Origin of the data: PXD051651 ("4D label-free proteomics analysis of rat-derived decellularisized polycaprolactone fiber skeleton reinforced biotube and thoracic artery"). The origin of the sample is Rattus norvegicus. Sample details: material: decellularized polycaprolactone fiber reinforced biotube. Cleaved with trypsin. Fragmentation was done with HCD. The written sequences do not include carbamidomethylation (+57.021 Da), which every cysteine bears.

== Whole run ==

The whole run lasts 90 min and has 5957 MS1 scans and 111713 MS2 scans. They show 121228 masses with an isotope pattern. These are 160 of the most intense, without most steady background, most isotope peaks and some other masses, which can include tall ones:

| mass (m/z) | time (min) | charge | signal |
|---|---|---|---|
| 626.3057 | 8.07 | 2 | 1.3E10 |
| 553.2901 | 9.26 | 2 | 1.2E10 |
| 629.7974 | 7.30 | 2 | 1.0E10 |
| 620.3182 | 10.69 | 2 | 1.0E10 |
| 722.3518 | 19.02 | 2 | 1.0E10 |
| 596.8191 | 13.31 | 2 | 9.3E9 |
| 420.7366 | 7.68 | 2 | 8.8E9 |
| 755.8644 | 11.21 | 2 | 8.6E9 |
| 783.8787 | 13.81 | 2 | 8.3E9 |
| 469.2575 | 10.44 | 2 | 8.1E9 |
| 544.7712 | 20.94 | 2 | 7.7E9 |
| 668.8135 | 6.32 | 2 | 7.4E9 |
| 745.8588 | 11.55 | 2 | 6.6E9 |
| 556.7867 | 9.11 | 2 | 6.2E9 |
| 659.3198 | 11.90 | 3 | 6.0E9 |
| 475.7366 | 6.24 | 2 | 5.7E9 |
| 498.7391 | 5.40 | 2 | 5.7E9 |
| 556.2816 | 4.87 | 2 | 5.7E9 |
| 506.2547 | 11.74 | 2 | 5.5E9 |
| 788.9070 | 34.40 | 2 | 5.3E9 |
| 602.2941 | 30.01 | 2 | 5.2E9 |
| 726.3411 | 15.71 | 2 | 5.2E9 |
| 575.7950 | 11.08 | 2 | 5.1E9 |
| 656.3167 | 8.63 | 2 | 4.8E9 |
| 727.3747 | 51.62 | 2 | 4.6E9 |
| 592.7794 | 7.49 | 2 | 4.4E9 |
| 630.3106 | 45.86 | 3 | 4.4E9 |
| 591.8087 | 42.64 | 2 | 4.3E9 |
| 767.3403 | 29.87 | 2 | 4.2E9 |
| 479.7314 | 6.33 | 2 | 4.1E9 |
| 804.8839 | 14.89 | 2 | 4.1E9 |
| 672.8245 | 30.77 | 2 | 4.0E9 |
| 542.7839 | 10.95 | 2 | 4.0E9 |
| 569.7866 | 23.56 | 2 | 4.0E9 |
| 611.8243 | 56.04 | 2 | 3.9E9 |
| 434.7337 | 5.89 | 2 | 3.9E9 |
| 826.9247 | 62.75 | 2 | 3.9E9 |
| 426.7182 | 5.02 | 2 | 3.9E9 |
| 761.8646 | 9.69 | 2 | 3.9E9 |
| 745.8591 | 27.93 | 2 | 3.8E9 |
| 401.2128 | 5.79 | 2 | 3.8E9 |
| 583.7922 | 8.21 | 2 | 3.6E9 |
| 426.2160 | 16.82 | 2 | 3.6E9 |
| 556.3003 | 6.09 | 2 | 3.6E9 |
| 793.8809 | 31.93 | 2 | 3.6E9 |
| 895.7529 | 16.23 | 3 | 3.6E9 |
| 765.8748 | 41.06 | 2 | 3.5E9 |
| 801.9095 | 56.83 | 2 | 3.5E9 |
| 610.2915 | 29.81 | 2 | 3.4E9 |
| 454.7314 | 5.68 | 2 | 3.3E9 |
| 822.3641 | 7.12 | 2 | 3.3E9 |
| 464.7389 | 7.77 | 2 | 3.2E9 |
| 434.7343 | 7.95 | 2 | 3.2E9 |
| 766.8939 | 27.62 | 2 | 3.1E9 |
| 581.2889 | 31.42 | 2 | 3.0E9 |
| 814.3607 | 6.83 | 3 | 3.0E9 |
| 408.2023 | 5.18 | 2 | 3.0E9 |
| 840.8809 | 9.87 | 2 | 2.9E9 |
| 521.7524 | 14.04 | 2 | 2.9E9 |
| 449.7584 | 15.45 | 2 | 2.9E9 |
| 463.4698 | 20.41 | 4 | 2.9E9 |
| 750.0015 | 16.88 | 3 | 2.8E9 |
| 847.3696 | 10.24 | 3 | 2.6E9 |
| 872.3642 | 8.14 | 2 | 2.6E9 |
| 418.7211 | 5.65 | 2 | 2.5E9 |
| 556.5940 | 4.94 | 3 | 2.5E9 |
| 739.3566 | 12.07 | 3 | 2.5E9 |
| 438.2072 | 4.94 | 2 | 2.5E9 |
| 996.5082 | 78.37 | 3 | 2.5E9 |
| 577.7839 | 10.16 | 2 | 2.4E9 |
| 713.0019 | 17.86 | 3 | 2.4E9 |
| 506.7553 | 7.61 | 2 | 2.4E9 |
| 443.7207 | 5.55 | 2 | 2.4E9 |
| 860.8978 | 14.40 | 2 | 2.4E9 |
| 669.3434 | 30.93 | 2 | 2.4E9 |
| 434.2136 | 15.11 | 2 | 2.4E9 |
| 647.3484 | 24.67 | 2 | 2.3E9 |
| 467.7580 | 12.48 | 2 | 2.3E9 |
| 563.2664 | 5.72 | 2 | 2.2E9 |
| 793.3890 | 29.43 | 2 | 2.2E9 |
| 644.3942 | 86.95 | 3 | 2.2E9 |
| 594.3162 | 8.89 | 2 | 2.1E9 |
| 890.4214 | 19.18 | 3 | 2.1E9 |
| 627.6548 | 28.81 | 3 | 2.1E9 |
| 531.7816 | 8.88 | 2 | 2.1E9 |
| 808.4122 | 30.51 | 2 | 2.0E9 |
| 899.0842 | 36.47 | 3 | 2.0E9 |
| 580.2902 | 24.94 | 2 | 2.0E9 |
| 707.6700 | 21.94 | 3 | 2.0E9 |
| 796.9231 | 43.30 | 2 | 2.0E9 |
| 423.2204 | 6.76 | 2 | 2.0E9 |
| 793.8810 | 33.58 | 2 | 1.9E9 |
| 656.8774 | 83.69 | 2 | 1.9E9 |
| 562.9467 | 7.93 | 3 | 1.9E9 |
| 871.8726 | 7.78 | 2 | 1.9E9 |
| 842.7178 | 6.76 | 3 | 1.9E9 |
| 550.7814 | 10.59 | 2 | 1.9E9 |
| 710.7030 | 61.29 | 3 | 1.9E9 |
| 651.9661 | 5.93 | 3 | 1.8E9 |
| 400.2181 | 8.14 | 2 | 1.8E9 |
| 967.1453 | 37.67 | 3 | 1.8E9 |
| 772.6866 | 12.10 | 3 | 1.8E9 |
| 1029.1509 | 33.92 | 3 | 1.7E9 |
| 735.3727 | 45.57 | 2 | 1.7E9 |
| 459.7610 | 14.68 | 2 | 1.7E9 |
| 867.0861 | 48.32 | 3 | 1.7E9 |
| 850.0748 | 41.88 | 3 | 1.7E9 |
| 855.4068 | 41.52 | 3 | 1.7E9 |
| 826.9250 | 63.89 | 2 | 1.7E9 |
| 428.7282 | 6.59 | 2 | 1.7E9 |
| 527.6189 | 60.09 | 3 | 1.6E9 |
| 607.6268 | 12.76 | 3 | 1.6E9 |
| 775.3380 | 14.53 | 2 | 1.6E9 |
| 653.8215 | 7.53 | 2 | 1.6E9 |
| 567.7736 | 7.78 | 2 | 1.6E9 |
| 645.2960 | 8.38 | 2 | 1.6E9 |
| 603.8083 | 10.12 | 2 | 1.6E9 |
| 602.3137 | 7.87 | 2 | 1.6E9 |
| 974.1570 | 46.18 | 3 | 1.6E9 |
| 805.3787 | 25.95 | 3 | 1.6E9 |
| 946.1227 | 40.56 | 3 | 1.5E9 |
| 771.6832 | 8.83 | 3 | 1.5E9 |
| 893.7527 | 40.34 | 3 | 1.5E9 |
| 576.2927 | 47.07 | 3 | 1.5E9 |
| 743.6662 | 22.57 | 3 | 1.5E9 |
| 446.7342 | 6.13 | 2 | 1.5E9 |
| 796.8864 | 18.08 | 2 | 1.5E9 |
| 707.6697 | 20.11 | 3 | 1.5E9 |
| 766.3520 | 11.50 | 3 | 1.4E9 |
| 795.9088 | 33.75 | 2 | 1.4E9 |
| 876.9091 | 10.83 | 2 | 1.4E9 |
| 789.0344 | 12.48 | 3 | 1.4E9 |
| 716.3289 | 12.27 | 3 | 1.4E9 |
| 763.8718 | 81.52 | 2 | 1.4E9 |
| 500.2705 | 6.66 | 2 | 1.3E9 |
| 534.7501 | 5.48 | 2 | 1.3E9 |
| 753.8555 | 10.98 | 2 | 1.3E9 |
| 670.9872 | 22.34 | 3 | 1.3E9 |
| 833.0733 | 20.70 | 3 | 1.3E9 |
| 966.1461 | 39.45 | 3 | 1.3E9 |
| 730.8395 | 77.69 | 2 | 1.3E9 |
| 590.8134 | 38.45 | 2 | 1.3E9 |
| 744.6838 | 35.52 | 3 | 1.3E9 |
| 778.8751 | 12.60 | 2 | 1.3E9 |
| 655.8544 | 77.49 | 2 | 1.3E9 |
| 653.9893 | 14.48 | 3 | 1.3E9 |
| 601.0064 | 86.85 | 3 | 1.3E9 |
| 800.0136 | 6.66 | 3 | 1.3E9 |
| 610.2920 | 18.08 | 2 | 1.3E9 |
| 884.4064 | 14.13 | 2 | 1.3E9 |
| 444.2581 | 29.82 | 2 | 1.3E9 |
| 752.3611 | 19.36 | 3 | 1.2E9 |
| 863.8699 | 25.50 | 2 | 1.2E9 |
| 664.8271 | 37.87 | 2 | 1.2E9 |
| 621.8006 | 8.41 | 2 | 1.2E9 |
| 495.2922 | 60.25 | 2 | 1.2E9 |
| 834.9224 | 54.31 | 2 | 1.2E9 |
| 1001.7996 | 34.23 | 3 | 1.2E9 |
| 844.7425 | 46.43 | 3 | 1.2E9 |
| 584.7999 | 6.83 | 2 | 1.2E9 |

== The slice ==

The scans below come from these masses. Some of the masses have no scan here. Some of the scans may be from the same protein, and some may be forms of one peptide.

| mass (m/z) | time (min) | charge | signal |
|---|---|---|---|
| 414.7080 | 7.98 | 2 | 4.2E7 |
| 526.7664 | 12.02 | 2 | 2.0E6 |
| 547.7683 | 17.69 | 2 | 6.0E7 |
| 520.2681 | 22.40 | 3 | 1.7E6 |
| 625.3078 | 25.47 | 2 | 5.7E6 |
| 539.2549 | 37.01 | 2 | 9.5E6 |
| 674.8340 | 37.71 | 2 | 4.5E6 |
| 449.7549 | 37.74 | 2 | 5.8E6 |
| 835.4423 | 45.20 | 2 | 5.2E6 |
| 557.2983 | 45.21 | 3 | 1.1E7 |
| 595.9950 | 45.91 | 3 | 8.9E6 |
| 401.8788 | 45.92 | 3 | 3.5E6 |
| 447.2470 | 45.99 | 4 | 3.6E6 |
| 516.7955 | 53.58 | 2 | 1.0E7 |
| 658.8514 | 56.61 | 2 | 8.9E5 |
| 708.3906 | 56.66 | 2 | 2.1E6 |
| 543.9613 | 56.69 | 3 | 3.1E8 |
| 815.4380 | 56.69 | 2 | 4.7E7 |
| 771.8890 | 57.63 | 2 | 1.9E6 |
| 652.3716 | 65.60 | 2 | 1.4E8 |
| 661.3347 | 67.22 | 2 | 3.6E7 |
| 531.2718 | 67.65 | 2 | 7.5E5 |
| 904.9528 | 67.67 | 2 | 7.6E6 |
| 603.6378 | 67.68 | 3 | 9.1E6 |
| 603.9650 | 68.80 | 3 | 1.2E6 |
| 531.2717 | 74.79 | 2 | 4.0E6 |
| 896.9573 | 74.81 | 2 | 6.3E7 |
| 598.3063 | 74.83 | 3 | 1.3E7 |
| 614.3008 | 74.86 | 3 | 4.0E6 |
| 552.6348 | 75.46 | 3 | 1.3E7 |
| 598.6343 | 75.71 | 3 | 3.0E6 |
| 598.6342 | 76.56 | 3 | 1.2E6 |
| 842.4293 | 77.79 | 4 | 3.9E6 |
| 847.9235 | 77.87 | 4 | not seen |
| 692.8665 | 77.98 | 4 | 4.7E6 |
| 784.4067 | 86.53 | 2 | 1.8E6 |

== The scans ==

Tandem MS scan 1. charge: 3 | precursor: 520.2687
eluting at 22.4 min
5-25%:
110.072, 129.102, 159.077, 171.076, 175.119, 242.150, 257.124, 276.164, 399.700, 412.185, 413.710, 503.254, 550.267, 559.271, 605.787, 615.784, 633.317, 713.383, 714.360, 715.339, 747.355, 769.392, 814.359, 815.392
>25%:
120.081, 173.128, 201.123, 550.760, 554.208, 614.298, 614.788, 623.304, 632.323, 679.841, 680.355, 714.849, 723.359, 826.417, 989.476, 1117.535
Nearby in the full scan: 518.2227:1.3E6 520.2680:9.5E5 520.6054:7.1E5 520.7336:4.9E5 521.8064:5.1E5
Peptide call: ISIQQYGHQEVTR (confident, 99%)
Peak labels: 175.119 [y1], 276.164 [y2], 769.392 [y6], 826.417 [y7], 413.710 [y7(2+)], 989.476 [y8], 1117.535 [y9], 559.271 [y9(2+)], 623.304 [y10(2+)], 679.841 [y11(2+)], 723.359 [y12(2+)], 201.123 [b2], 550.267 [y9-H2O(2+)], 550.760 [y9-NH3(2+)], 614.298 [y10-H2O(2+)], 614.788 [y10-NH3(2+)], 714.360 [y12-H2O(2+)], 714.849 [y12-NH3(2+)], 633.317 [b11-H2O(2+)], 173.128 [a2], 242.150 [internal IQ], 257.124 [internal QQ], 110.072 [immonium H]

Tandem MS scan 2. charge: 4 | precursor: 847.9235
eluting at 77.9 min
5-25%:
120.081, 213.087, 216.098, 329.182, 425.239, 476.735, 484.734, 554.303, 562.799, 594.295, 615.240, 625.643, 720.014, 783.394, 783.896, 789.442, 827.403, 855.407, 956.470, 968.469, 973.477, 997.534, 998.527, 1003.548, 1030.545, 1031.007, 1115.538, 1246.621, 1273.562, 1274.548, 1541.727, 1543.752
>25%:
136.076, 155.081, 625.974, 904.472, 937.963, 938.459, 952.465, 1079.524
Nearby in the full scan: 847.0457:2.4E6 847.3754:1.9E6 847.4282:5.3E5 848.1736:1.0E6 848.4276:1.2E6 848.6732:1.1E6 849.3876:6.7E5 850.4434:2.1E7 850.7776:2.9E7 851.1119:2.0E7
Peptide call: QSLILSTSQTTAPDAPPDPTVDQVDDTSIVVR plus a sodium ion in place of a proton (+21.982 Da), site not determined (tentative, 40%)
Peak labels: 789.442 [y7], 904.472 [y8], 1003.548 [y9], 1246.621 [y11], 937.963 [y17(2+)], 973.477 [y18(2+)], 1031.007 [y19(2+)], 1079.524 [y20(2+)], 216.098 [b2], 329.182 [b3], 425.239 [b4-NH3], 615.240 [internal PDAPPD[Cation:Na]], 938.459 [y17(2+) isotope]

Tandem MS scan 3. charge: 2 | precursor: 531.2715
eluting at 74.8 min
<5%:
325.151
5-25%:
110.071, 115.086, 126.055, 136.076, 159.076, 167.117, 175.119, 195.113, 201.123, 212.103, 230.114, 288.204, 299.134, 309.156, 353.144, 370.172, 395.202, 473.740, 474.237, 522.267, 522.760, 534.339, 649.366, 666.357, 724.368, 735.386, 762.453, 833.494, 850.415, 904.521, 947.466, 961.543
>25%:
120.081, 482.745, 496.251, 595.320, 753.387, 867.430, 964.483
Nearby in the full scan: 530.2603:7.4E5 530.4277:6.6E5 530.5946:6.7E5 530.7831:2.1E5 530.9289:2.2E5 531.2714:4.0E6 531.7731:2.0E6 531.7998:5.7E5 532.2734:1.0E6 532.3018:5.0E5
Peptide call: PPNSAVTGYR (confident, 99%)
Peak labels: 175.119 [y1], 395.202 [y3], 496.251 [y4], 595.320 [y5], 666.357 [y6], 753.387 [y7], 867.430 [y8], 964.483 [y9], 482.745 [y9(2+)], 195.113 [b2], 309.156 [b3], 724.368 [b8], 947.466 [y9-NH3], 473.740 [y9-H2O(2+)], 474.237 [y9-NH3(2+)], 167.117 [a2], 522.267 [prec-H2O(2+)], 522.760 [prec-NH3(2+)], 159.076 [internal SA], 201.123 [internal VT], 212.103 [internal PN], 299.134 [internal PNS], 370.172 [internal PNSA], 136.076 [immonium Y]

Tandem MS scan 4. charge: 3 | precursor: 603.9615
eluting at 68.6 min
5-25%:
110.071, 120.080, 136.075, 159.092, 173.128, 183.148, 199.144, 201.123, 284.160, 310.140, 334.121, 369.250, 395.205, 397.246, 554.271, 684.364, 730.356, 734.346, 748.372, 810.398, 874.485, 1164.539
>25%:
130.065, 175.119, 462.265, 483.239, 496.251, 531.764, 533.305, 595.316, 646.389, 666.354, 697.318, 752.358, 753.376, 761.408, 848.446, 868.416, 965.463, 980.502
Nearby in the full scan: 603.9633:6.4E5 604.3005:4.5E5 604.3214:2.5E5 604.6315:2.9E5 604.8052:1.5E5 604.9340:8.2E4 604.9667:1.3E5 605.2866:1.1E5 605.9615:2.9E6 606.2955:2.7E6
Relative to scan 3, the neutral mass is about 748.33 Da heavier. Recurring here: that scan's y1, y3, y4, y5, y6 and y7.
Peptide call: VTIM[Oxidation]WTPPN[Deamidated]SAVTGYR (leaning, 75%); else VTIMW[Oxidation]TPPN[Deamidated]SAVTGYR (doubtful, 15%)
The doubt is over which residue is modified.
Peak labels, taking the likeliest candidate: 175.119 [y1], 395.205 [y3], 496.251 [y4], 595.316 [y5], 666.354 [y6], 753.376 [y7], 868.416 [y8], 965.463 [y9], 483.239 [y9(2+)], 531.764 [y10(2+)], 201.123 [b2], 748.372 [b6], 397.246 [b4-CH4SO], 730.356 [b6-H2O], 173.128 [a2], 310.140 [internal PPN[Deamidated]], 334.121 [internal M[Oxidation]W], 136.075 [immonium Y], 159.092 [immonium W]

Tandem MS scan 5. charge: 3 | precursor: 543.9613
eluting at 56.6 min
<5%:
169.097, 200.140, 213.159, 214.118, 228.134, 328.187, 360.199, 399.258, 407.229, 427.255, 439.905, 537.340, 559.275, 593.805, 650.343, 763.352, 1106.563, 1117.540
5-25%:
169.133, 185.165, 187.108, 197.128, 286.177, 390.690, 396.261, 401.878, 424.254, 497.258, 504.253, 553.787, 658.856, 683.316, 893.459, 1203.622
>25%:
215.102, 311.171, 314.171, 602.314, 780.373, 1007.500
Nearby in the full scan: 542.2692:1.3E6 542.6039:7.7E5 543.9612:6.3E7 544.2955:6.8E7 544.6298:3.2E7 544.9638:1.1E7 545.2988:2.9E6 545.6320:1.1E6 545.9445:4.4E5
Peptide call: VDVLPVNLPGEHGQR (confident, 99%)
Peak labels: 360.199 [y3], 497.258 [y4], 683.316 [y6], 780.373 [y7], 390.690 [y7(2+)], 893.459 [y8], 1007.500 [y9], 504.253 [y9(2+)], 1106.563 [y10], 553.787 [y10(2+)], 1203.622 [y11], 602.314 [y11(2+)], 658.856 [y12(2+)], 215.102 [b2], 314.171 [b3], 427.255 [b4], 763.352 [y7-NH3], 593.805 [y11-NH3(2+)], 650.343 [y12-NH3(2+)], 187.108 [a2], 286.177 [a3], 399.258 [a4], 169.133 [internal PV-CO], 185.165 [internal VL-CO], 197.128 [internal PV], 200.140 [internal NL-CO], 213.159 [internal VL], 214.118 [internal VN], 228.134 [internal NL], 311.171 [internal PVN], 328.187 [internal DVL], 424.254 [internal LPVN]

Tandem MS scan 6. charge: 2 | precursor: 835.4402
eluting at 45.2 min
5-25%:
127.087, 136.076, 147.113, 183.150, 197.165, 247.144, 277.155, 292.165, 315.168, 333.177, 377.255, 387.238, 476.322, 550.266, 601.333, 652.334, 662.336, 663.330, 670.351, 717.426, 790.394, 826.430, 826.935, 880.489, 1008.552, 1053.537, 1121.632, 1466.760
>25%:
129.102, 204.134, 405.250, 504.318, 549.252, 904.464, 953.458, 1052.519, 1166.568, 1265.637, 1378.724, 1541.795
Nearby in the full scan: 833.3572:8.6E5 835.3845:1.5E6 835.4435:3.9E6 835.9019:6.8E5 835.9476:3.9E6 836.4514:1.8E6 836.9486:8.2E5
Peptide call: KYIVNVYQISEEGK (confident, 99%)
Peak labels: 147.113 [y1], 204.134 [y2], 333.177 [y3], 549.252 [y5], 662.336 [y6], 790.394 [y7], 953.458 [y8], 1052.519 [y9], 1166.568 [y10], 1265.637 [y11], 1378.724 [y12], 1541.795 [y13], 292.165 [b2], 405.250 [b3], 504.318 [b4], 717.426 [b6], 880.489 [b7], 1008.552 [b8], 1121.632 [b9], 1466.760 [b12], 129.102 [y1-H2O], 315.168 [y3-H2O], 387.238 [b3-H2O], 601.333 [b5-NH3], 377.255 [a3], 476.322 [a4], 826.430 [prec-H2O(2+)], 826.935 [prec-NH3(2+)], 277.155 [internal YI], 136.076 [immonium Y]

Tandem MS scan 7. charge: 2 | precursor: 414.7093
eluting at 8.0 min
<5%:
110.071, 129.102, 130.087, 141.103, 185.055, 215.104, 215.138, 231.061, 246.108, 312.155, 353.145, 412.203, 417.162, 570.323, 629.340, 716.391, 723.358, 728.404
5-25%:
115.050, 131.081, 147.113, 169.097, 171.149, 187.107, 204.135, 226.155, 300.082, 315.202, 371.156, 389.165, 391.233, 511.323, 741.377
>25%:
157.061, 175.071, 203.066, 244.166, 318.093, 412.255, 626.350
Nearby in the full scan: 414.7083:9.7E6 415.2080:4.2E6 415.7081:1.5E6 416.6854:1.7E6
Peptide call: SDDVPAPK (confident, 99%)
Peak labels: 147.113 [y1], 244.166 [y2], 315.202 [y3], 412.255 [y4], 511.323 [y5], 626.350 [y6], 741.377 [y7], 203.066 [b2], 318.093 [b3], 417.162 [b4], 129.102 [y1-H2O], 130.087 [y1-NH3], 226.155 [y2-H2O], 185.055 [b2-H2O], 300.082 [b3-H2O], 175.071 [a2], 389.165 [a4], 141.103 [internal PA-CO], 169.097 [internal PA], 187.107 [internal DV-CO], 215.104 [internal DV], 231.061 [internal DD], 312.155 [internal DVP]

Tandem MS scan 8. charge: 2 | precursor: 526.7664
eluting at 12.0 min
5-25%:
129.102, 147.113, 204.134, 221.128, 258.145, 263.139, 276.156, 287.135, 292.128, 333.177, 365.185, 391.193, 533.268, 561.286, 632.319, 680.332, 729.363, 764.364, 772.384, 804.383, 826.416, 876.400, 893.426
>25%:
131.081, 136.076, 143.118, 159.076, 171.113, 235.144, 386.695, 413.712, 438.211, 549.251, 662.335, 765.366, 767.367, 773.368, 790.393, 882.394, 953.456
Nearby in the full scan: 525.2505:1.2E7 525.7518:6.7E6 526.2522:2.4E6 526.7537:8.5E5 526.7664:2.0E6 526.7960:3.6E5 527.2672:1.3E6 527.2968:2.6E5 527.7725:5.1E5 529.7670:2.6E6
Compared with scan 6, the neutral mass is about 617.35 Da lighter. The peaks in common include scan 6's y1, y2, y3, y5, y6, y7 and y8. Moved by the same mass: scan 6's b7 to 263.139 (b2 here).
Peptide call: VYQISEEGK (confident, 99%)
Peak labels: 147.113 [y1], 204.134 [y2], 333.177 [y3], 549.251 [y5], 662.335 [y6], 790.393 [y7], 953.456 [y8], 263.139 [b2], 391.193 [b3], 129.102 [y1-H2O], 772.384 [y7-H2O], 773.368 [y7-NH3], 386.695 [y7-H2O(2+)], 235.144 [a2], 292.128 [internal YQ], 136.076 [immonium Y]

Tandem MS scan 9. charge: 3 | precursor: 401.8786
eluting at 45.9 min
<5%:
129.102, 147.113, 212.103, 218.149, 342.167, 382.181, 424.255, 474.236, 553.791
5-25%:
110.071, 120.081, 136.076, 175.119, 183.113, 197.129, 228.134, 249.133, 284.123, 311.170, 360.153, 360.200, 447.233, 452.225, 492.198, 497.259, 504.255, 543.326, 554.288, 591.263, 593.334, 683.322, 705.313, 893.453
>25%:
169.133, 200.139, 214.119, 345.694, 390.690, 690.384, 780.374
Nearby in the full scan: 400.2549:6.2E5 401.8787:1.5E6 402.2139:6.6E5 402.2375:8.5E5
Against scan 5, the neutral mass is about 426.25 Da lighter. The peaks in common include scan 5's y3, y4, y6, y7, y7(2+), y8, y9(2+) and y10(2+).
Peptide call: PVNLPGEHGQR (confident, 99%)
Peak labels: 175.119 [y1], 360.200 [y3], 497.259 [y4], 249.133 [y4(2+)], 683.322 [y6], 342.167 [y6(2+)], 780.374 [y7], 390.690 [y7(2+)], 893.453 [y8], 447.233 [y8(2+)], 504.255 [y9(2+)], 553.791 [y10(2+)], 197.129 [b2], 311.170 [b3], 424.255 [b4], 382.181 [y7-NH3(2+)], 169.133 [a2], 200.139 [internal NL-CO], 214.119 [internal VN], 228.134 [internal NL], 284.123 [internal PGE], 110.071 [immonium H], 554.288 [y10(2+) isotope]

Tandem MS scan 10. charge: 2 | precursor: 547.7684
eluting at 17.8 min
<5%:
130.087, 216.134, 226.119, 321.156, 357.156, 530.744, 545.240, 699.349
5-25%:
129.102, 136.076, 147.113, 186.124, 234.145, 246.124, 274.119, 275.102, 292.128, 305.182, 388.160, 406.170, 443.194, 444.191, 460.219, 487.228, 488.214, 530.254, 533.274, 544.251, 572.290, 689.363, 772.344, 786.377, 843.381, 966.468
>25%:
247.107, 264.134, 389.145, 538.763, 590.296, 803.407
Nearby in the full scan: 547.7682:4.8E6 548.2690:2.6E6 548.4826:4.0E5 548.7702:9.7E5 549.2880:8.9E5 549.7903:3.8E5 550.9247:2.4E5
Peptide call: QYNVGPMASK (confident, 99%)
Peak labels: 147.113 [y1], 234.145 [y2], 305.182 [y3], 533.274 [y5], 590.296 [y6], 689.363 [y7], 803.407 [y8], 966.468 [y9], 292.128 [b2], 406.170 [b3], 129.102 [y1-H2O], 130.087 [y1-NH3], 216.134 [y2-H2O], 572.290 [y6-H2O], 786.377 [y8-NH3], 274.119 [b2-H2O], 275.102 [b2-NH3], 388.160 [b3-H2O], 389.145 [b3-NH3], 487.228 [b4-H2O], 488.214 [b4-NH3], 544.251 [b5-H2O], 545.240 [b5-NH3], 772.344 [b7-H2O], 843.381 [b8-H2O], 264.134 [a2], 538.763 [prec-H2O(2+)], 357.156 [internal GPMA], 136.076 [immonium Y]

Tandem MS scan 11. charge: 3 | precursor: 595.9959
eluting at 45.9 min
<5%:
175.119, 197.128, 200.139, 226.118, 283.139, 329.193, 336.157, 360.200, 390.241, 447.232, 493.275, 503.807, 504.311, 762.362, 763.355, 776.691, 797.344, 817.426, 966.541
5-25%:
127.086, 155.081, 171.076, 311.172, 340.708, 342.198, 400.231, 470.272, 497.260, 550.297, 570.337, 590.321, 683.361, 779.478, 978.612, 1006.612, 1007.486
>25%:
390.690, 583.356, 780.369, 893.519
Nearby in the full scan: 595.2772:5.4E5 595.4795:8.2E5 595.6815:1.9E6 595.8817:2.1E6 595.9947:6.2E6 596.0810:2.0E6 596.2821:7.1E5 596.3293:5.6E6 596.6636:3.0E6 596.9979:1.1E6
Relative to scan 5, the neutral mass is about 156.10 Da heavier. Recurring here: that scan's y3, y4, y7 and y7(2+). Moved by the same mass: scan 5's b3 to 470.272 (b4 here), b4 to 583.356 (b5 here).
Peptide call: RVDVLPVNLPGEHGQR (confident, 99%)
Peak labels: 175.119 [y1], 360.200 [y3], 497.260 [y4], 780.369 [y7], 390.690 [y7(2+)], 447.232 [y8(2+)], 470.272 [b4], 583.356 [b5], 340.708 [b6(2+)], 779.478 [b7], 390.241 [b7(2+)], 893.519 [b8], 1006.612 [b9], 503.807 [b9(2+)], 762.362 [y7-H2O], 763.355 [y7-NH3], 978.612 [a9], 590.321 [prec-NH3(3+)], 127.086 [internal PG-CO], 155.081 [internal PG], 197.128 [internal PV], 311.172 [internal PVN], 504.311 [b9(2+) isotope]

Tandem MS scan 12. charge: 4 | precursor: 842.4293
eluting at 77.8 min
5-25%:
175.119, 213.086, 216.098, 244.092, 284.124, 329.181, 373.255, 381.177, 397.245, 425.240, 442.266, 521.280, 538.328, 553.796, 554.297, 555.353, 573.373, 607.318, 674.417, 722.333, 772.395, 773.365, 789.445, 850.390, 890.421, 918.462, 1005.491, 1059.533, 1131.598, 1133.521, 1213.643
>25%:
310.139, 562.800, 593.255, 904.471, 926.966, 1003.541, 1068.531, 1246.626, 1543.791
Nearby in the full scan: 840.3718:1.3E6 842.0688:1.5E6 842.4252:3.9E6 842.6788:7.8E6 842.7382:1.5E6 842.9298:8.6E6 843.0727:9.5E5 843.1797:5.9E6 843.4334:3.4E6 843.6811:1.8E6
Peptide call: QSLILSTSQTTAPDAPPDPTVDQVDDTSIVVR (confident, 99%)
Peak labels: 175.119 [y1], 373.255 [y3], 573.373 [y5], 674.417 [y6], 789.445 [y7], 904.471 [y8], 1003.541 [y9], 1131.598 [y10], 1246.626 [y11], 1543.791 [y14], 772.395 [y14(2+)], 926.966 [y17(2+)], 1068.531 [y20(2+)], 216.098 [b2], 329.181 [b3], 442.266 [b4], 555.353 [b5], 918.462 [y17-NH3(2+)], 425.240 [b4-NH3], 1213.643 [b12-H2O], 213.086 [internal PD], 244.092 [internal DQ], 284.124 [internal APD], 310.139 [internal PPD], 381.177 [internal PDAP], 593.255 [internal PDAPPD]

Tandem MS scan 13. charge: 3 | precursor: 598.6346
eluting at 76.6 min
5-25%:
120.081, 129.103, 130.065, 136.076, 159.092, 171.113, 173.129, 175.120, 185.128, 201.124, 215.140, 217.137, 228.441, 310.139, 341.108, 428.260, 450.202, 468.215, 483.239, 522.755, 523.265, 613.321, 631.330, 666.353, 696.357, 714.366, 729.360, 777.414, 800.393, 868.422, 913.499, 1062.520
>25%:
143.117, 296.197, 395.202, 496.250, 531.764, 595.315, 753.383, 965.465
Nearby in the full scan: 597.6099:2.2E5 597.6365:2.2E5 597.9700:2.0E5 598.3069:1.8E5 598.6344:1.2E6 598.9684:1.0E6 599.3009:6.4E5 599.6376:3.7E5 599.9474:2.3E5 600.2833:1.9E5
Against scan 3, this peptide measures about 732.35 Da heavier. The peaks in common include scan 3's y1, y3, y4, y5, y6 and y7.
Peptide call: VTIMWTPPN[Deamidated]SAVTGYR (confident, 99%)
Peak labels: 175.120 [y1], 395.202 [y3], 496.250 [y4], 595.315 [y5], 666.353 [y6], 753.383 [y7], 868.422 [y8], 965.465 [y9], 483.239 [y9(2+)], 1062.520 [y10], 531.764 [y10(2+)], 201.124 [b2], 631.330 [b5], 522.755 [y10-H2O(2+)], 296.197 [b3-H2O], 613.321 [b5-H2O], 714.366 [b6-H2O], 173.129 [a2], 143.117 [internal AV-CO], 171.113 [internal AV], 215.140 [internal TI], 310.139 [internal PPN[Deamidated]], 136.076 [immonium Y], 159.092 [immonium W]

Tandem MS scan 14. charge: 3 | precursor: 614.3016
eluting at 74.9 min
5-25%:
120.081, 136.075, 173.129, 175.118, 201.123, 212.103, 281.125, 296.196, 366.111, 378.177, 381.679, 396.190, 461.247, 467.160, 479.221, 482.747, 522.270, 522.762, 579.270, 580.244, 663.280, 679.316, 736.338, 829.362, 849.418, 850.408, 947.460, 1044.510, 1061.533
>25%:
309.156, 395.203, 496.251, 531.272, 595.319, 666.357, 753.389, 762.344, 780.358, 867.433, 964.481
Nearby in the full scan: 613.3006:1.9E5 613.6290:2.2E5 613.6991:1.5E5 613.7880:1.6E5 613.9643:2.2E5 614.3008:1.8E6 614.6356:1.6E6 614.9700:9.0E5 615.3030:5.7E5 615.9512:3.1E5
Compared with scan 13, this peptide measures about 47.00 Da heavier. The peaks in common include scan 13's b2, y1, y3, y4, y5, y6 and y7.
Peptide call: VTIM[Oxidation]W[Dioxidation]TPPNSAVTGYR (fairly confident, 90%)
Peak labels: 175.118 [y1], 395.203 [y3], 496.251 [y4], 595.319 [y5], 666.357 [y6], 753.389 [y7], 867.433 [y8], 964.481 [y9], 482.747 [y9(2+)], 1061.533 [y10], 531.272 [y10(2+)], 201.123 [b2], 461.247 [b4], 679.316 [b5], 780.358 [b6], 378.177 [y3-NH3], 479.221 [y4-NH3], 849.418 [y8-H2O], 850.408 [y8-NH3], 947.460 [y9-NH3], 1044.510 [y10-NH3], 522.270 [y10-H2O(2+)], 522.762 [y10-NH3(2+)], 296.196 [b3-H2O], 762.344 [b6-H2O], 173.129 [a2], 212.103 [internal PN], 309.156 [internal PPN], 366.111 [internal M[Oxidation]W[Dioxidation]], 396.190 [internal PPNS], 467.160 [internal M[Oxidation]W[Dioxidation]T], 580.244 [internal TIM[Oxidation]W[Dioxidation]], 136.075 [immonium Y]

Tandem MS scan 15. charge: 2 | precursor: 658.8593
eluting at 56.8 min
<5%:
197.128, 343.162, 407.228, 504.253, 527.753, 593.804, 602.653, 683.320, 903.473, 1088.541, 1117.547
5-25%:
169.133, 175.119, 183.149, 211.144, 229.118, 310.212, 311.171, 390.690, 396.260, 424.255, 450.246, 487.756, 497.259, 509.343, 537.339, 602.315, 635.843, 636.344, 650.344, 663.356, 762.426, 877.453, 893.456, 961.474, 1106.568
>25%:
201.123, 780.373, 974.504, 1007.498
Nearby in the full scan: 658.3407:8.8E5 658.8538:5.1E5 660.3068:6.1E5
Relative to scan 9, the neutral mass is about 113.09 Da heavier. Shared peaks include scan 9's y1, y4, y6, y7, y7(2+), y8 and y9(2+). Shifted by that mass: that scan's b2 to 310.212 (b3 here), b3 to 424.255 (b4 here), b4 to 537.339 (b5 here).
Peptide call: LPVNLPGEHGQR (confident, 99%)
Peak labels: 175.119 [y1], 497.259 [y4], 683.320 [y6], 780.373 [y7], 390.690 [y7(2+)], 893.456 [y8], 1007.498 [y9], 504.253 [y9(2+)], 1106.568 [y10], 602.315 [y11(2+)], 211.144 [b2], 310.212 [b3], 424.255 [b4], 537.339 [b5], 593.804 [y11-NH3(2+)], 407.228 [b4-NH3], 183.149 [a2], 396.260 [a4], 509.343 [a5], 650.344 [prec-NH3(2+)], 169.133 [internal PV-CO], 197.128 [internal PV], 311.171 [internal PVN]

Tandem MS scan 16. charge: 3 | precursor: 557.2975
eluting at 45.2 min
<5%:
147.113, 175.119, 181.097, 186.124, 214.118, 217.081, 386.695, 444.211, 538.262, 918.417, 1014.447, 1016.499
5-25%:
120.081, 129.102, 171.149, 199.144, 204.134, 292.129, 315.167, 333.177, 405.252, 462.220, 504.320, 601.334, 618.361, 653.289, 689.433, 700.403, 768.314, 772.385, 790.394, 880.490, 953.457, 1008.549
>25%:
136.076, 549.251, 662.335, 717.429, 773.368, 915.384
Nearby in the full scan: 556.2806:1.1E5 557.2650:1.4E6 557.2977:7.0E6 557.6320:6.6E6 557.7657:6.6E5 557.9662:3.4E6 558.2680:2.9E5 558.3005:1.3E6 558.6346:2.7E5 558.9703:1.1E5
Same neutral mass as scan 6, in a different charge state and at about the same time. The peaks in common include that scan's b8, y1, y2, y3, y5, y6, y7 and y8.
Peptide call: KYIVNVYQISEEGK (confident, 99%)
Peak labels: 147.113 [y1], 204.134 [y2], 333.177 [y3], 462.220 [y4], 549.251 [y5], 662.335 [y6], 790.394 [y7], 953.457 [y8], 405.252 [b3], 504.320 [b4], 618.361 [b5], 717.429 [b6], 880.490 [b7], 1008.549 [b8], 129.102 [y1-H2O], 186.124 [y2-H2O], 315.167 [y3-H2O], 444.211 [y4-H2O], 772.385 [y7-H2O], 773.368 [y7-NH3], 386.695 [y7-H2O(2+)], 601.334 [b5-NH3], 700.403 [b6-NH3], 689.433 [a6], 214.118 [internal VN], 217.081 [internal SE], 292.129 [internal YQ], 136.076 [immonium Y]
Probable co-eluting peptide: VVFDDTFDR (2+, m/z 557.26): 175.119 [y1], 199.144 [b2], 538.262 [y4], 653.289 [y5], 768.314 [y6], 915.384 [y7], 1014.447 [y8]

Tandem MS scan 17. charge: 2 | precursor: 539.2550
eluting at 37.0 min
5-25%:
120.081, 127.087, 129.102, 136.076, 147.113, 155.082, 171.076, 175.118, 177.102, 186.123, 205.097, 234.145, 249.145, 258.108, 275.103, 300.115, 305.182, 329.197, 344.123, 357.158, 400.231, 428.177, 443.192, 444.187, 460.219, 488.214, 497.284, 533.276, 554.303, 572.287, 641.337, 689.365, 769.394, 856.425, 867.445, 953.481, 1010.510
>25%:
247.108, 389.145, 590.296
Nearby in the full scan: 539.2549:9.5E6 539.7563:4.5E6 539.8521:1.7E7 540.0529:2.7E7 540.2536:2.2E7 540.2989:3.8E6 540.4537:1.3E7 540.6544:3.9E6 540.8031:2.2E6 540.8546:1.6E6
Relative to scan 10, the neutral mass is about 17.03 Da lighter. The peaks in common include that scan's y1, y2, y3, y5, y6 and y7. Shifted by that mass: scan 10's b2 to 275.103, b3 to 389.145.
Peptide call: [Gln->pyro-Glu]-QYNVGPMASK (confident, 99%)
Peak labels: 147.113 [y1], 234.145 [y2], 305.182 [y3], 533.276 [y5], 590.296 [y6], 689.365 [y7], 275.103 [b2], 389.145 [b3], 488.214 [b4], 129.102 [y1-H2O], 572.287 [y6-H2O], 247.108 [a2], 460.219 [a4], 127.087 [internal GP-CO], 155.082 [internal GP], 357.158 [internal GPMA], 136.076 [immonium Y]

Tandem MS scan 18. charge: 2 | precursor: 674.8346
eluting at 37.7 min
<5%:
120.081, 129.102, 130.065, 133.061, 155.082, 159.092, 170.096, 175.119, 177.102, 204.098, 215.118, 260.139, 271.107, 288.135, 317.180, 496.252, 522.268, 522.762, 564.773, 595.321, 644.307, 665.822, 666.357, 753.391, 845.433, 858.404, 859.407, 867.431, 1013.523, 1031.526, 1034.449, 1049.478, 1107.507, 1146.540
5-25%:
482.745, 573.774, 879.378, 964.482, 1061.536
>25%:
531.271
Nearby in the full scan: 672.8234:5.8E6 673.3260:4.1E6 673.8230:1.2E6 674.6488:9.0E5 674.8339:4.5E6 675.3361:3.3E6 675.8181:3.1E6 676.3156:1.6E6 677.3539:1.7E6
Against scan 3, this peptide measures about 287.13 Da heavier. Recurring here: that scan's y1, y4, y5, y6, y7, y8, y9 and y9(2+).
Peptide call: WTPPNSAVTGYR (confident, 99%)
Peak labels: 175.119 [y1], 496.252 [y4], 595.321 [y5], 666.357 [y6], 753.391 [y7], 867.431 [y8], 964.482 [y9], 482.745 [y9(2+)], 1061.536 [y10], 531.271 [y10(2+)], 288.135 [b2], 522.268 [y10-H2O(2+)], 522.762 [y10-NH3(2+)], 260.139 [a2], 159.092 [immonium W]

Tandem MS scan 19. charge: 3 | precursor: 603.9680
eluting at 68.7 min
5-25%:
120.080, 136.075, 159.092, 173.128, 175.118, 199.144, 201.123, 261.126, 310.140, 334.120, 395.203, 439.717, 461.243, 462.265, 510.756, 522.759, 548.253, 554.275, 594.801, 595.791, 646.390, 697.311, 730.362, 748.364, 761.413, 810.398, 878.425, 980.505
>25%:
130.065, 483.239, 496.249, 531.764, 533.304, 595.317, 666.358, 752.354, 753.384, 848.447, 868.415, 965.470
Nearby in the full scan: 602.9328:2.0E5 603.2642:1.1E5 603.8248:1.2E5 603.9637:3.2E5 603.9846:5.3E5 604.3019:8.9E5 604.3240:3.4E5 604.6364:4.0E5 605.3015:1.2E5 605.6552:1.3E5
Relative to scan 13, this peptide measures about 16.00 Da heavier. Shared peaks include scan 13's y4, y5, y6, y7, y8, y9, y9(2+) and y10(2+).
Peptide call: VTIM[Oxidation]WTPPN[Deamidated]SAVTGYR (fairly confident, 95%)
Peak labels: 175.118 [y1], 395.203 [y3], 496.249 [y4], 595.317 [y5], 666.358 [y6], 753.384 [y7], 868.415 [y8], 965.470 [y9], 483.239 [y9(2+)], 531.764 [y10(2+)], 201.123 [b2], 461.243 [b4], 748.364 [b6], 522.759 [y10-H2O(2+)], 730.362 [b6-H2O], 173.128 [a2], 261.126 [internal IM[Oxidation]], 310.140 [internal PPN[Deamidated]], 334.120 [internal M[Oxidation]W], 548.253 [internal TIM[Oxidation]W], 136.075 [immonium Y], 159.092 [immonium W]

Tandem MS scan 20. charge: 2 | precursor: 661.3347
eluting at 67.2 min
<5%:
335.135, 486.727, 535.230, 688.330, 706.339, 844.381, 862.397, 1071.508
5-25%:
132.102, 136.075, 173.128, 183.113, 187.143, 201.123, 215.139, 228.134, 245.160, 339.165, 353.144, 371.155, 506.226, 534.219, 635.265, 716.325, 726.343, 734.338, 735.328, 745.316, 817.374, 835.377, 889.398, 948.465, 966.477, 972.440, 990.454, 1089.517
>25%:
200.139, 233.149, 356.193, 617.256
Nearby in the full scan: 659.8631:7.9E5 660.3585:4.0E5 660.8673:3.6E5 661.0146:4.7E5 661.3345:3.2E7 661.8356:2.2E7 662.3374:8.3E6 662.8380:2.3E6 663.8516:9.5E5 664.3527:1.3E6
Peptide call: NLQPGSEYTVTL (confident, 99%)
Peak labels: 132.102 [y1], 233.149 [y2], 966.477 [y9], 228.134 [b2], 356.193 [b3], 726.343 [b7], 889.398 [b8], 990.454 [b9], 1089.517 [b10], 215.139 [y2-H2O], 948.465 [y9-H2O], 339.165 [b3-NH3], 972.440 [b9-H2O], 1071.508 [b10-H2O], 200.139 [a2], 173.128 [internal TV-CO], 183.113 [internal TV-H2O], 201.123 [internal TV], 371.155 [internal PGSE], 534.219 [internal PGSEY], 635.265 [internal PGSEYT], 136.075 [immonium Y]

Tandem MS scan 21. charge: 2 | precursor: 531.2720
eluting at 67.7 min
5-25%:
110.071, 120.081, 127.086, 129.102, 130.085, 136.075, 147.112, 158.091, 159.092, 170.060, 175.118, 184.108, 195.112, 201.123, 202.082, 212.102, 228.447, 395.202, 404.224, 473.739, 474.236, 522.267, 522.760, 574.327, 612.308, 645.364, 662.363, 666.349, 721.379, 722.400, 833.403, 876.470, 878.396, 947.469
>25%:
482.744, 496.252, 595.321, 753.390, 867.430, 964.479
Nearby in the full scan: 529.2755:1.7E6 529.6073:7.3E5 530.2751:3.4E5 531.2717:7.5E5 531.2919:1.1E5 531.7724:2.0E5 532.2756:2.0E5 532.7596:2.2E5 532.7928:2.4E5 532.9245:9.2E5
Same precursor as scan 3, but 7 min earlier. Recurring here: scan 3's y3, y4, y5, y6, y7, y8, y9 and y9(2+).
Peptide call: PPNSAVTGYR (confident, 99%)
Peak labels: 175.118 [y1], 395.202 [y3], 496.252 [y4], 595.321 [y5], 666.349 [y6], 753.390 [y7], 867.430 [y8], 964.479 [y9], 482.744 [y9(2+)], 195.112 [b2], 158.091 [y1-NH3], 473.739 [y9-H2O(2+)], 474.236 [y9-NH3(2+)], 522.267 [prec-H2O(2+)], 522.760 [prec-NH3(2+)], 184.108 [internal PN-CO], 201.123 [internal VT], 202.082 [internal NS], 212.102 [internal PN], 136.075 [immonium Y]

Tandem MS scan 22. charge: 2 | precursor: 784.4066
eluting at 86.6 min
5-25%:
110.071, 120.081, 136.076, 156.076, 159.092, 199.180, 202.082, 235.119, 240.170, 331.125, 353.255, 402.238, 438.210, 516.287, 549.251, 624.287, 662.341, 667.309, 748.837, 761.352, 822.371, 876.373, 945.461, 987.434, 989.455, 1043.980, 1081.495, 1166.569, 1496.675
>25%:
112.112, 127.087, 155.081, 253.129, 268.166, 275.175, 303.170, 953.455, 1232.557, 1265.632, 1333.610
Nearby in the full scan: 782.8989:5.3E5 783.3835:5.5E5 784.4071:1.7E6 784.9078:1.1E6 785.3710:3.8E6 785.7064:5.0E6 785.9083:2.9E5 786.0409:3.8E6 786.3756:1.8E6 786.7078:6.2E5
Compared with scan 6, the neutral mass is about 102.07 Da lighter. Recurring here: scan 6's y5, y6, y8, y10 and y11.
Peptide call: [Delta:H(2)C(2)]-YIVNVYQISEEGK (leaning, 80%)
Peak labels: 549.251 [y5], 662.341 [y6], 953.455 [y8], 1166.569 [y10], 1265.632 [y11], 303.170 [b2], 402.238 [b3], 516.287 [b4], 275.175 [a2], 136.076 [immonium Y]

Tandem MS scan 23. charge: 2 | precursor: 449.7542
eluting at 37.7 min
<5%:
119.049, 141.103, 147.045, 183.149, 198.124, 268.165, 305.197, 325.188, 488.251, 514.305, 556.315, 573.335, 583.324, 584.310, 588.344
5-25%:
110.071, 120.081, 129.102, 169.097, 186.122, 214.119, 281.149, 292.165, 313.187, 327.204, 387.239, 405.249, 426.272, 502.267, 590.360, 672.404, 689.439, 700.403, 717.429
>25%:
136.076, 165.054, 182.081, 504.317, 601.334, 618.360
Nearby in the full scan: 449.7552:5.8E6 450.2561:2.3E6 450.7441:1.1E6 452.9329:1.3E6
Against scan 6, the neutral mass is about 771.37 Da lighter. The peaks in common include scan 6's b2, b3, b4 and b6. Moved by the same mass: scan 6's y8 to 182.081 (y1 here), y9 to 281.149 (y2 here).
Peptide call: KYIVNVY (confident, 98%)
Peak labels: 182.081 [y1], 281.149 [y2], 292.165 [b2], 405.249 [b3], 504.317 [b4], 618.360 [b5], 717.429 [b6], 387.239 [b3-H2O], 601.334 [b5-NH3], 700.403 [b6-NH3], 689.439 [a6], 186.122 [internal VN-CO], 214.119 [internal VN], 313.187 [internal VNV], 327.204 [internal IVN], 426.272 [internal IVNV], 136.076 [immonium Y]

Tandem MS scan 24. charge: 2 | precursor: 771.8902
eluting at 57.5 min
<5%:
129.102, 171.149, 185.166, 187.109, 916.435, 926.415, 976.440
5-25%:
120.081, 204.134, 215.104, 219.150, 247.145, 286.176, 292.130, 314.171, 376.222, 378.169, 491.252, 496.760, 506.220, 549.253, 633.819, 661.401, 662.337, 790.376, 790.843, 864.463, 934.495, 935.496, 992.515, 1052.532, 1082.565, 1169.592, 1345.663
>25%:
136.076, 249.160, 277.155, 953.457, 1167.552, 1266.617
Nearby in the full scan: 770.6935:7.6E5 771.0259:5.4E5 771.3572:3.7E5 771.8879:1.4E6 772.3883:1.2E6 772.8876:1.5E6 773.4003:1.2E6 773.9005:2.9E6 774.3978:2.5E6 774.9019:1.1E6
Against scan 6, the neutral mass is about 127.10 Da lighter. Recurring here: scan 6's y2, y5, y6, y8 and y9.
Peptide call: YIVN[Deamidated]VYQISEEGK (confident, 99%)
Peak labels: 204.134 [y2], 549.253 [y5], 662.337 [y6], 953.457 [y8], 1052.532 [y9], 1167.552 [y10], 1266.617 [y11], 633.819 [y11(2+)], 277.155 [b2], 376.222 [b3], 491.252 [b4], 129.102 [y1-H2O], 187.109 [y2-NH3], 249.160 [a2], 215.104 [internal VN[Deamidated]], 292.130 [internal YQ], 314.171 [internal VN[Deamidated]V], 378.169 [internal N[Deamidated]VY], 136.076 [immonium Y]

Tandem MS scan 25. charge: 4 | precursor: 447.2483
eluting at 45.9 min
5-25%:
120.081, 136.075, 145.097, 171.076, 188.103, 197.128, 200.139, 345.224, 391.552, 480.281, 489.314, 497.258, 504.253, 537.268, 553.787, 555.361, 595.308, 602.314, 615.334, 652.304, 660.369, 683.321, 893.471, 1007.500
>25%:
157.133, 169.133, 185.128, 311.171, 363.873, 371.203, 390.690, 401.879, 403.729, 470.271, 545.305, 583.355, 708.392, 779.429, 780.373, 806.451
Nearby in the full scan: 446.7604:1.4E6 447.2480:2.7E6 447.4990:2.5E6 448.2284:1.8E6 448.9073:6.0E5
The same neutral mass as scan 11, at another charge and at about the same time. Shared peaks include that scan's b4, b5, y4, y7 and y7(2+).
Peptide call: RVDVLPVNLPGEHGQR (confident, 99%)
Peak labels: 497.258 [y4], 683.321 [y6], 780.373 [y7], 390.690 [y7(2+)], 1007.500 [y9], 504.253 [y9(2+)], 553.787 [y10(2+)], 602.314 [y11(2+)], 401.879 [y11(3+)], 708.392 [y13(2+)], 371.203 [b3], 470.271 [b4], 583.355 [b5], 120.081 [b2-NH3(2+)], 555.361 [a5], 169.133 [internal PV-CO], 197.128 [internal PV], 311.171 [internal PVN]

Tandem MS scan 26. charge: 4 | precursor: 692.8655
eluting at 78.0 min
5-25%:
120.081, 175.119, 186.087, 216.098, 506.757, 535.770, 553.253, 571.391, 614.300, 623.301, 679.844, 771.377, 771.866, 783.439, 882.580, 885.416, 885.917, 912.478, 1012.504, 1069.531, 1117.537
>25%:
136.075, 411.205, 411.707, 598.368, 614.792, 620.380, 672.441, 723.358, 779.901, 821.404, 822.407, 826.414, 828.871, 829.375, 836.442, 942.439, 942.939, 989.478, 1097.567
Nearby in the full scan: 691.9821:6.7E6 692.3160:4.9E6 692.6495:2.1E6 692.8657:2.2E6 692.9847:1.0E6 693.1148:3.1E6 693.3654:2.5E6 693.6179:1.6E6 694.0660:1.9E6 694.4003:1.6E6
Against scan 1, this peptide measures about 1209.65 Da heavier. Shared peaks include scan 1's y1, y7, y8, y9, y10(2+), y11(2+) and y12(2+).
Peptide call: GLT[Dehydrated]PGVIYEGQLISIQQYGHQEVTR (leaning, 70%); else GLTPGVIYE[Dehydrated]GQLISIQQYGHQEVTR (doubtful, 5%)
The doubt is over which residue is modified.
Peak labels, taking the likeliest candidate: 175.119 [y1], 826.414 [y7], 989.478 [y8], 1117.537 [y9], 623.301 [y10(2+)], 679.844 [y11(2+)], 723.358 [y12(2+)], 779.901 [y13(2+)], 836.442 [y14(2+)], 620.380 [b7], 783.439 [b8], 912.478 [b9], 1097.567 [b11], 614.300 [y10-H2O(2+)], 614.792 [y10-NH3(2+)], 186.087 [internal GQ], 136.075 [immonium Y]

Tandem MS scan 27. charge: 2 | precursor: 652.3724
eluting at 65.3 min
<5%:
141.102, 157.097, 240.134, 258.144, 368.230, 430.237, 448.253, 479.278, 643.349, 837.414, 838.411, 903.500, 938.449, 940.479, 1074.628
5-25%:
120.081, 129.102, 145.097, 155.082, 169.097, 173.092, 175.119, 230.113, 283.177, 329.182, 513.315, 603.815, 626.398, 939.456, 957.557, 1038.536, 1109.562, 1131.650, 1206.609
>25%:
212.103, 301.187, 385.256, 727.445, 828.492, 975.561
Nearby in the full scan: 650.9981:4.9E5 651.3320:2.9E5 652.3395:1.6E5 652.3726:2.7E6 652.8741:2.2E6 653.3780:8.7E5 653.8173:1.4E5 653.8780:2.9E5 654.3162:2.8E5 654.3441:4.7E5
Peptide call: ATGVFTTLQPLR (confident, 99%)
Peak labels: 175.119 [y1], 385.256 [y3], 513.315 [y4], 626.398 [y5], 727.445 [y6], 828.492 [y7], 975.561 [y8], 1074.628 [y9], 1131.650 [y10], 173.092 [b2], 230.113 [b3], 329.182 [b4], 368.230 [y3-NH3], 957.557 [y8-H2O], 479.278 [y8-H2O(2+)], 155.082 [b2-H2O], 212.103 [b3-H2O], 145.097 [a2], 301.187 [a4], 129.102 [internal GV-CO], 157.097 [internal GV], 240.134 [internal TGV-H2O], 258.144 [internal TGV], 120.081 [immonium F]

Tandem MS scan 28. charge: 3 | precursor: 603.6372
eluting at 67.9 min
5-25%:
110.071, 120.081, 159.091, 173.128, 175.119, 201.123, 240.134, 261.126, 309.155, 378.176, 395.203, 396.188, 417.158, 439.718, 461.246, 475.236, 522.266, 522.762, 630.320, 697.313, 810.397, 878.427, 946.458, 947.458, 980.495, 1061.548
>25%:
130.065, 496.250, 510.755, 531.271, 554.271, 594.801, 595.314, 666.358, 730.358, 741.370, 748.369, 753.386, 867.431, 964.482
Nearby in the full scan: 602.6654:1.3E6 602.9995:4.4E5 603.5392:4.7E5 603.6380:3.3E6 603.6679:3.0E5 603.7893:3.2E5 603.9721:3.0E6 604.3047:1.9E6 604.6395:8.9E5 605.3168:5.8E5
Relative to scan 19, this peptide measures about 0.99 Da lighter. Recurring here: that scan's b4, b6, y1, y3, y4, y5, y6 and y7. Shifted by that mass, divided by the ion's charge: scan 19's y8 to 867.431, y9 to 964.482, y10(2+) to 531.271.
Peptide call: VTIM[Oxidation]WTPPNSAVTGYR (confident, 99%)
Peak labels: 175.119 [y1], 395.203 [y3], 496.250 [y4], 595.314 [y5], 666.358 [y6], 753.386 [y7], 867.431 [y8], 964.482 [y9], 531.271 [y10(2+)], 201.123 [b2], 461.246 [b4], 748.369 [b6], 378.176 [y3-NH3], 947.458 [y9-NH3], 522.266 [y10-H2O(2+)], 522.762 [y10-NH3(2+)], 730.358 [b6-H2O], 173.128 [a2], 261.126 [internal IM[Oxidation]], 309.155 [internal PPN], 396.188 [internal PPNS], 159.091 [immonium W]

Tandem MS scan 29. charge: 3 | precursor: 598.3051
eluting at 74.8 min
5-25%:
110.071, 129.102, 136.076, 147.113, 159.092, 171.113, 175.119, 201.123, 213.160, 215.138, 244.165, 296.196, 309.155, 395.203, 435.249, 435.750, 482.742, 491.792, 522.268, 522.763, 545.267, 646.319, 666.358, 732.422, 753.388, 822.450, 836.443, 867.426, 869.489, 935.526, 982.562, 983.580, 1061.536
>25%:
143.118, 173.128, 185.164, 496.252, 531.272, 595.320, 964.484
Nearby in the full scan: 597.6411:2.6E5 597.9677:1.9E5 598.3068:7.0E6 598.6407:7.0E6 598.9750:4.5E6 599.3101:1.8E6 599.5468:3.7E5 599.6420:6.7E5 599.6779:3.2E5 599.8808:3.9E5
Relative to scan 13, the neutral mass is about 0.99 Da lighter. Shared peaks include scan 13's b2, y1, y3, y4, y5, y6 and y7. Moved by the same mass, divided by the ion's charge: that scan's y8 to 867.426, y9 to 964.484, y9(2+) to 482.742, y10 to 1061.536, y10(2+) to 531.272.
Peptide call: VTIMWTPPNSAVTGYR (confident, 99%)
Peak labels: 175.119 [y1], 395.203 [y3], 496.252 [y4], 595.320 [y5], 666.358 [y6], 753.388 [y7], 867.426 [y8], 964.484 [y9], 482.742 [y9(2+)], 1061.536 [y10], 531.272 [y10(2+)], 201.123 [b2], 522.268 [y10-H2O(2+)], 522.763 [y10-NH3(2+)], 296.196 [b3-H2O], 173.128 [a2], 143.118 [internal AV-CO], 171.113 [internal AV], 215.138 [internal TI], 309.155 [internal PPN], 136.076 [immonium Y], 159.092 [immonium W]

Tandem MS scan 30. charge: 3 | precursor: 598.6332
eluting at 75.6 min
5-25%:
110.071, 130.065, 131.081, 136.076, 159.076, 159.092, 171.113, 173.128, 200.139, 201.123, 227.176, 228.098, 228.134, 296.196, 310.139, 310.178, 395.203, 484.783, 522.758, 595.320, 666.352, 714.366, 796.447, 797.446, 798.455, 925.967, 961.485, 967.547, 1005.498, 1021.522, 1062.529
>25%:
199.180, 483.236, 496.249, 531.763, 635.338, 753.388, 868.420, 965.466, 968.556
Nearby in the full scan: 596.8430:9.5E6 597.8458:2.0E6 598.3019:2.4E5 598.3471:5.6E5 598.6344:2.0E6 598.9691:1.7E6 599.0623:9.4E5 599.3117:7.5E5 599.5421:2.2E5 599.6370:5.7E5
The same precursor as scan 13. The peaks in common include that scan's y5, y6, y7, y8, y9, y9(2+), y10 and y10(2+).
Peptide call: VTIMWTPPN[Deamidated]SAVTGYR (confident, 99%)
Peak labels: 395.203 [y3], 496.249 [y4], 595.320 [y5], 666.352 [y6], 753.388 [y7], 868.420 [y8], 965.466 [y9], 483.236 [y9(2+)], 1062.529 [y10], 531.763 [y10(2+)], 201.123 [b2], 522.758 [y10-H2O(2+)], 296.196 [b3-H2O], 714.366 [b6-H2O], 173.128 [a2], 131.081 [internal SA-CO], 159.076 [internal SA], 171.113 [internal AV], 310.139 [internal PPN[Deamidated]], 136.076 [immonium Y], 159.092 [immonium W]

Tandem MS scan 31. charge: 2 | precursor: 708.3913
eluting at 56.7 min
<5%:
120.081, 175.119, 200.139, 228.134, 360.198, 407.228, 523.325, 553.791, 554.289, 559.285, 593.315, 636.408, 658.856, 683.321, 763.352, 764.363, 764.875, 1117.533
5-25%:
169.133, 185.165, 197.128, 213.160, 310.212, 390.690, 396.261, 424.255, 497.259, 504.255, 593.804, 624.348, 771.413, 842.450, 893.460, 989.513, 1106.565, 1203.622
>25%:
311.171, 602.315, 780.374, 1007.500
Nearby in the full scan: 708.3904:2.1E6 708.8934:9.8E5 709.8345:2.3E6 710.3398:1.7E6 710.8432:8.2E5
Against scan 15, the neutral mass is about 99.06 Da heavier. Shared peaks include that scan's y6, y7, y7(2+), y8, y9, y9(2+), y10 and y11(2+). Shifted by that mass: that scan's b2 to 310.212 (b3 here), b4 to 523.325 (b5 here), b5 to 636.408 (b6 here).
Peptide call: VLPVNLPGEHGQR (confident, 99%)
Peak labels: 175.119 [y1], 360.198 [y3], 497.259 [y4], 683.321 [y6], 780.374 [y7], 390.690 [y7(2+)], 893.460 [y8], 1007.500 [y9], 504.255 [y9(2+)], 1106.565 [y10], 553.791 [y10(2+)], 1203.622 [y11], 602.315 [y11(2+)], 658.856 [y12(2+)], 213.160 [b2], 310.212 [b3], 523.325 [b5], 636.408 [b6], 763.352 [y7-NH3], 593.315 [y11-H2O(2+)], 593.804 [y11-NH3(2+)], 185.165 [a2], 169.133 [internal PV-CO], 197.128 [internal PV], 200.139 [internal NL-CO], 228.134 [internal NL], 311.171 [internal PVN], 424.255 [internal LPVN], 554.289 [y10(2+) isotope]

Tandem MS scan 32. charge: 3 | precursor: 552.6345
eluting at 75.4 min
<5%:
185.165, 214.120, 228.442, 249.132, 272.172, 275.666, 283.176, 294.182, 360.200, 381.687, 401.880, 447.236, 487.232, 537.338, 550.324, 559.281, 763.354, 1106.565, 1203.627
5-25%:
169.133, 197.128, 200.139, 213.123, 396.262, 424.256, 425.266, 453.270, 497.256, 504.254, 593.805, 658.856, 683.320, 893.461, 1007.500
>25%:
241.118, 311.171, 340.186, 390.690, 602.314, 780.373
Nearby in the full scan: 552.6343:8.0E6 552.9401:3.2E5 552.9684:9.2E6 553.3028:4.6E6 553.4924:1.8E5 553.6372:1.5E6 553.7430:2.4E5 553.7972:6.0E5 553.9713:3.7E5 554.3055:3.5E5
Against scan 5, the neutral mass is about 26.02 Da heavier. The peaks in common include scan 5's y7(2+), y8, y9, y9(2+), y10, y11, y11(2+) and y12(2+). Moved by the same mass: that scan's b2 to 241.118, b3 to 340.186, b4 to 453.270.
Peptide call: [Delta:H(2)C(2)]-VDVLPVNLPGEHGQR (fairly confident, 90%)
Peak labels: 360.200 [y3], 497.256 [y4], 249.132 [y4(2+)], 683.320 [y6], 780.373 [y7], 390.690 [y7(2+)], 893.461 [y8], 447.236 [y8(2+)], 1007.500 [y9], 504.254 [y9(2+)], 1106.565 [y10], 1203.627 [y11], 602.314 [y11(2+)], 658.856 [y12(2+)], 241.118 [b2], 340.186 [b3], 453.270 [b4], 550.324 [b5], 763.354 [y7-NH3], 381.687 [y7-H2O(2+)], 593.805 [y11-NH3(2+)], 213.123 [a2], 169.133 [internal PV-CO], 197.128 [internal PV], 214.120 [internal VN], 311.171 [internal PVN], 424.256 [internal LPVN]

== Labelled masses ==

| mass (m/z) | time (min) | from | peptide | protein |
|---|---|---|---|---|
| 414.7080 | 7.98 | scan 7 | SDDVPAPK | Fn1 |
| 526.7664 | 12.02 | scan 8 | VYQISEEGK | Fn1 |
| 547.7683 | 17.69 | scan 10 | QYNVGPMASK | Fn1 |
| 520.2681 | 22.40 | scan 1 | ISIQQYGHQEVTR | Fn1 |
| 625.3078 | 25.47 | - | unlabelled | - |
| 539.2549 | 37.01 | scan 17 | [Gln->pyro-Glu]-QYNVGPMASK | Fn1 |
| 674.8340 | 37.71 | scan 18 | WTPPNSAVTGYR | Fn1 |
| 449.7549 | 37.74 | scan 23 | KYIVNVY | Fn1 |
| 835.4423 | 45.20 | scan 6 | KYIVNVYQISEEGK | Fn1 |
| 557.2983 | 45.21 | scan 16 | KYIVNVYQISEEGK | Fn1 |
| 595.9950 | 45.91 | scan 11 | RVDVLPVNLPGEHGQR | Fn1 |
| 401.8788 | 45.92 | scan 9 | PVNLPGEHGQR | Fn1 |
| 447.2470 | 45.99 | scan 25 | RVDVLPVNLPGEHGQR | Fn1 |
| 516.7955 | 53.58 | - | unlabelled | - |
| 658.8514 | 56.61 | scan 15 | LPVNLPGEHGQR | Fn1 |
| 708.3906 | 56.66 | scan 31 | VLPVNLPGEHGQR | Fn1 |
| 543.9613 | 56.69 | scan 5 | VDVLPVNLPGEHGQR | Fn1 |
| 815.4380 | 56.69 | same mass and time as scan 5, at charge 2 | VDVLPVNLPGEHGQR | Fn1 |
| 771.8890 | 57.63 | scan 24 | YIVN[Deamidated]VYQISEEGK | Fn1 |
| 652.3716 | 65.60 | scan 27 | ATGVFTTLQPLR | Fn1 |
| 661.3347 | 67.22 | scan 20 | NLQPGSEYTVTL | Fn1 |
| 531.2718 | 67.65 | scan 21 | PPNSAVTGYR | Fn1 |
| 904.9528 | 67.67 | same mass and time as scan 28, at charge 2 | VTIM[Oxidation]WTPPNSAVTGYR | Fn1 |
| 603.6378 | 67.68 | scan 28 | VTIM[Oxidation]WTPPNSAVTGYR | Fn1 |
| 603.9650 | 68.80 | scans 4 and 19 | VTIM[Oxidation]WTPPN[Deamidated]SAVTGYR | Fn1 |
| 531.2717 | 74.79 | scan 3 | PPNSAVTGYR | Fn1 |
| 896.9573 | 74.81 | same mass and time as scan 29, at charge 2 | VTIMWTPPNSAVTGYR | Fn1 |
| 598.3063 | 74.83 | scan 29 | VTIMWTPPNSAVTGYR | Fn1 |
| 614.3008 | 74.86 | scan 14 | VTIM[Oxidation]W[Dioxidation]TPPNSAVTGYR | Fn1 |
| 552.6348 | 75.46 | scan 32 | [Delta:H(2)C(2)]-VDVLPVNLPGEHGQR | Fn1 |
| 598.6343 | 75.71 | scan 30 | VTIMWTPPN[Deamidated]SAVTGYR | Fn1 |
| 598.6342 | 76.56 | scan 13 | VTIMWTPPN[Deamidated]SAVTGYR | Fn1 |
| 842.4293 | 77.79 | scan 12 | QSLILSTSQTTAPDAPPDPTVDQVDDTSIVVR | Fn1 |
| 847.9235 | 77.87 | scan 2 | QSLILSTSQTTAPDAPPDPTVDQVDDTSIVVR with a sodium ion in place of a proton (+21.982 Da) (unlocalised) (only a guess) | Fn1, if the peptide is right |
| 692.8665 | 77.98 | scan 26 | GLT[Dehydrated]PGVIYEGQLISIQQYGHQEVTR (uncertain) | Fn1, if the peptide is right |
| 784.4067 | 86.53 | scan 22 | [Delta:H(2)C(2)]-YIVNVYQISEEGK (uncertain) | Fn1, if the peptide is right |

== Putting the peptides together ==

- Scans 1, 3, 4, 5, 6, 7, 8, 9, 10, 11, 12, 13, 14, 15, 16, 17, 18, 19, 20, 21, 23, 24, 25, 27, 28, 29, 30, 31 and 32: 18 peptides of Fibronectin (Fn1, P04937). These scans cover residues 682-694, 784-829, 903-910, 922-952, 1040-1049, 1054-1065 and 1077-1088 of its 2477 residues. Scans 2, 22 and 26 may belong here too.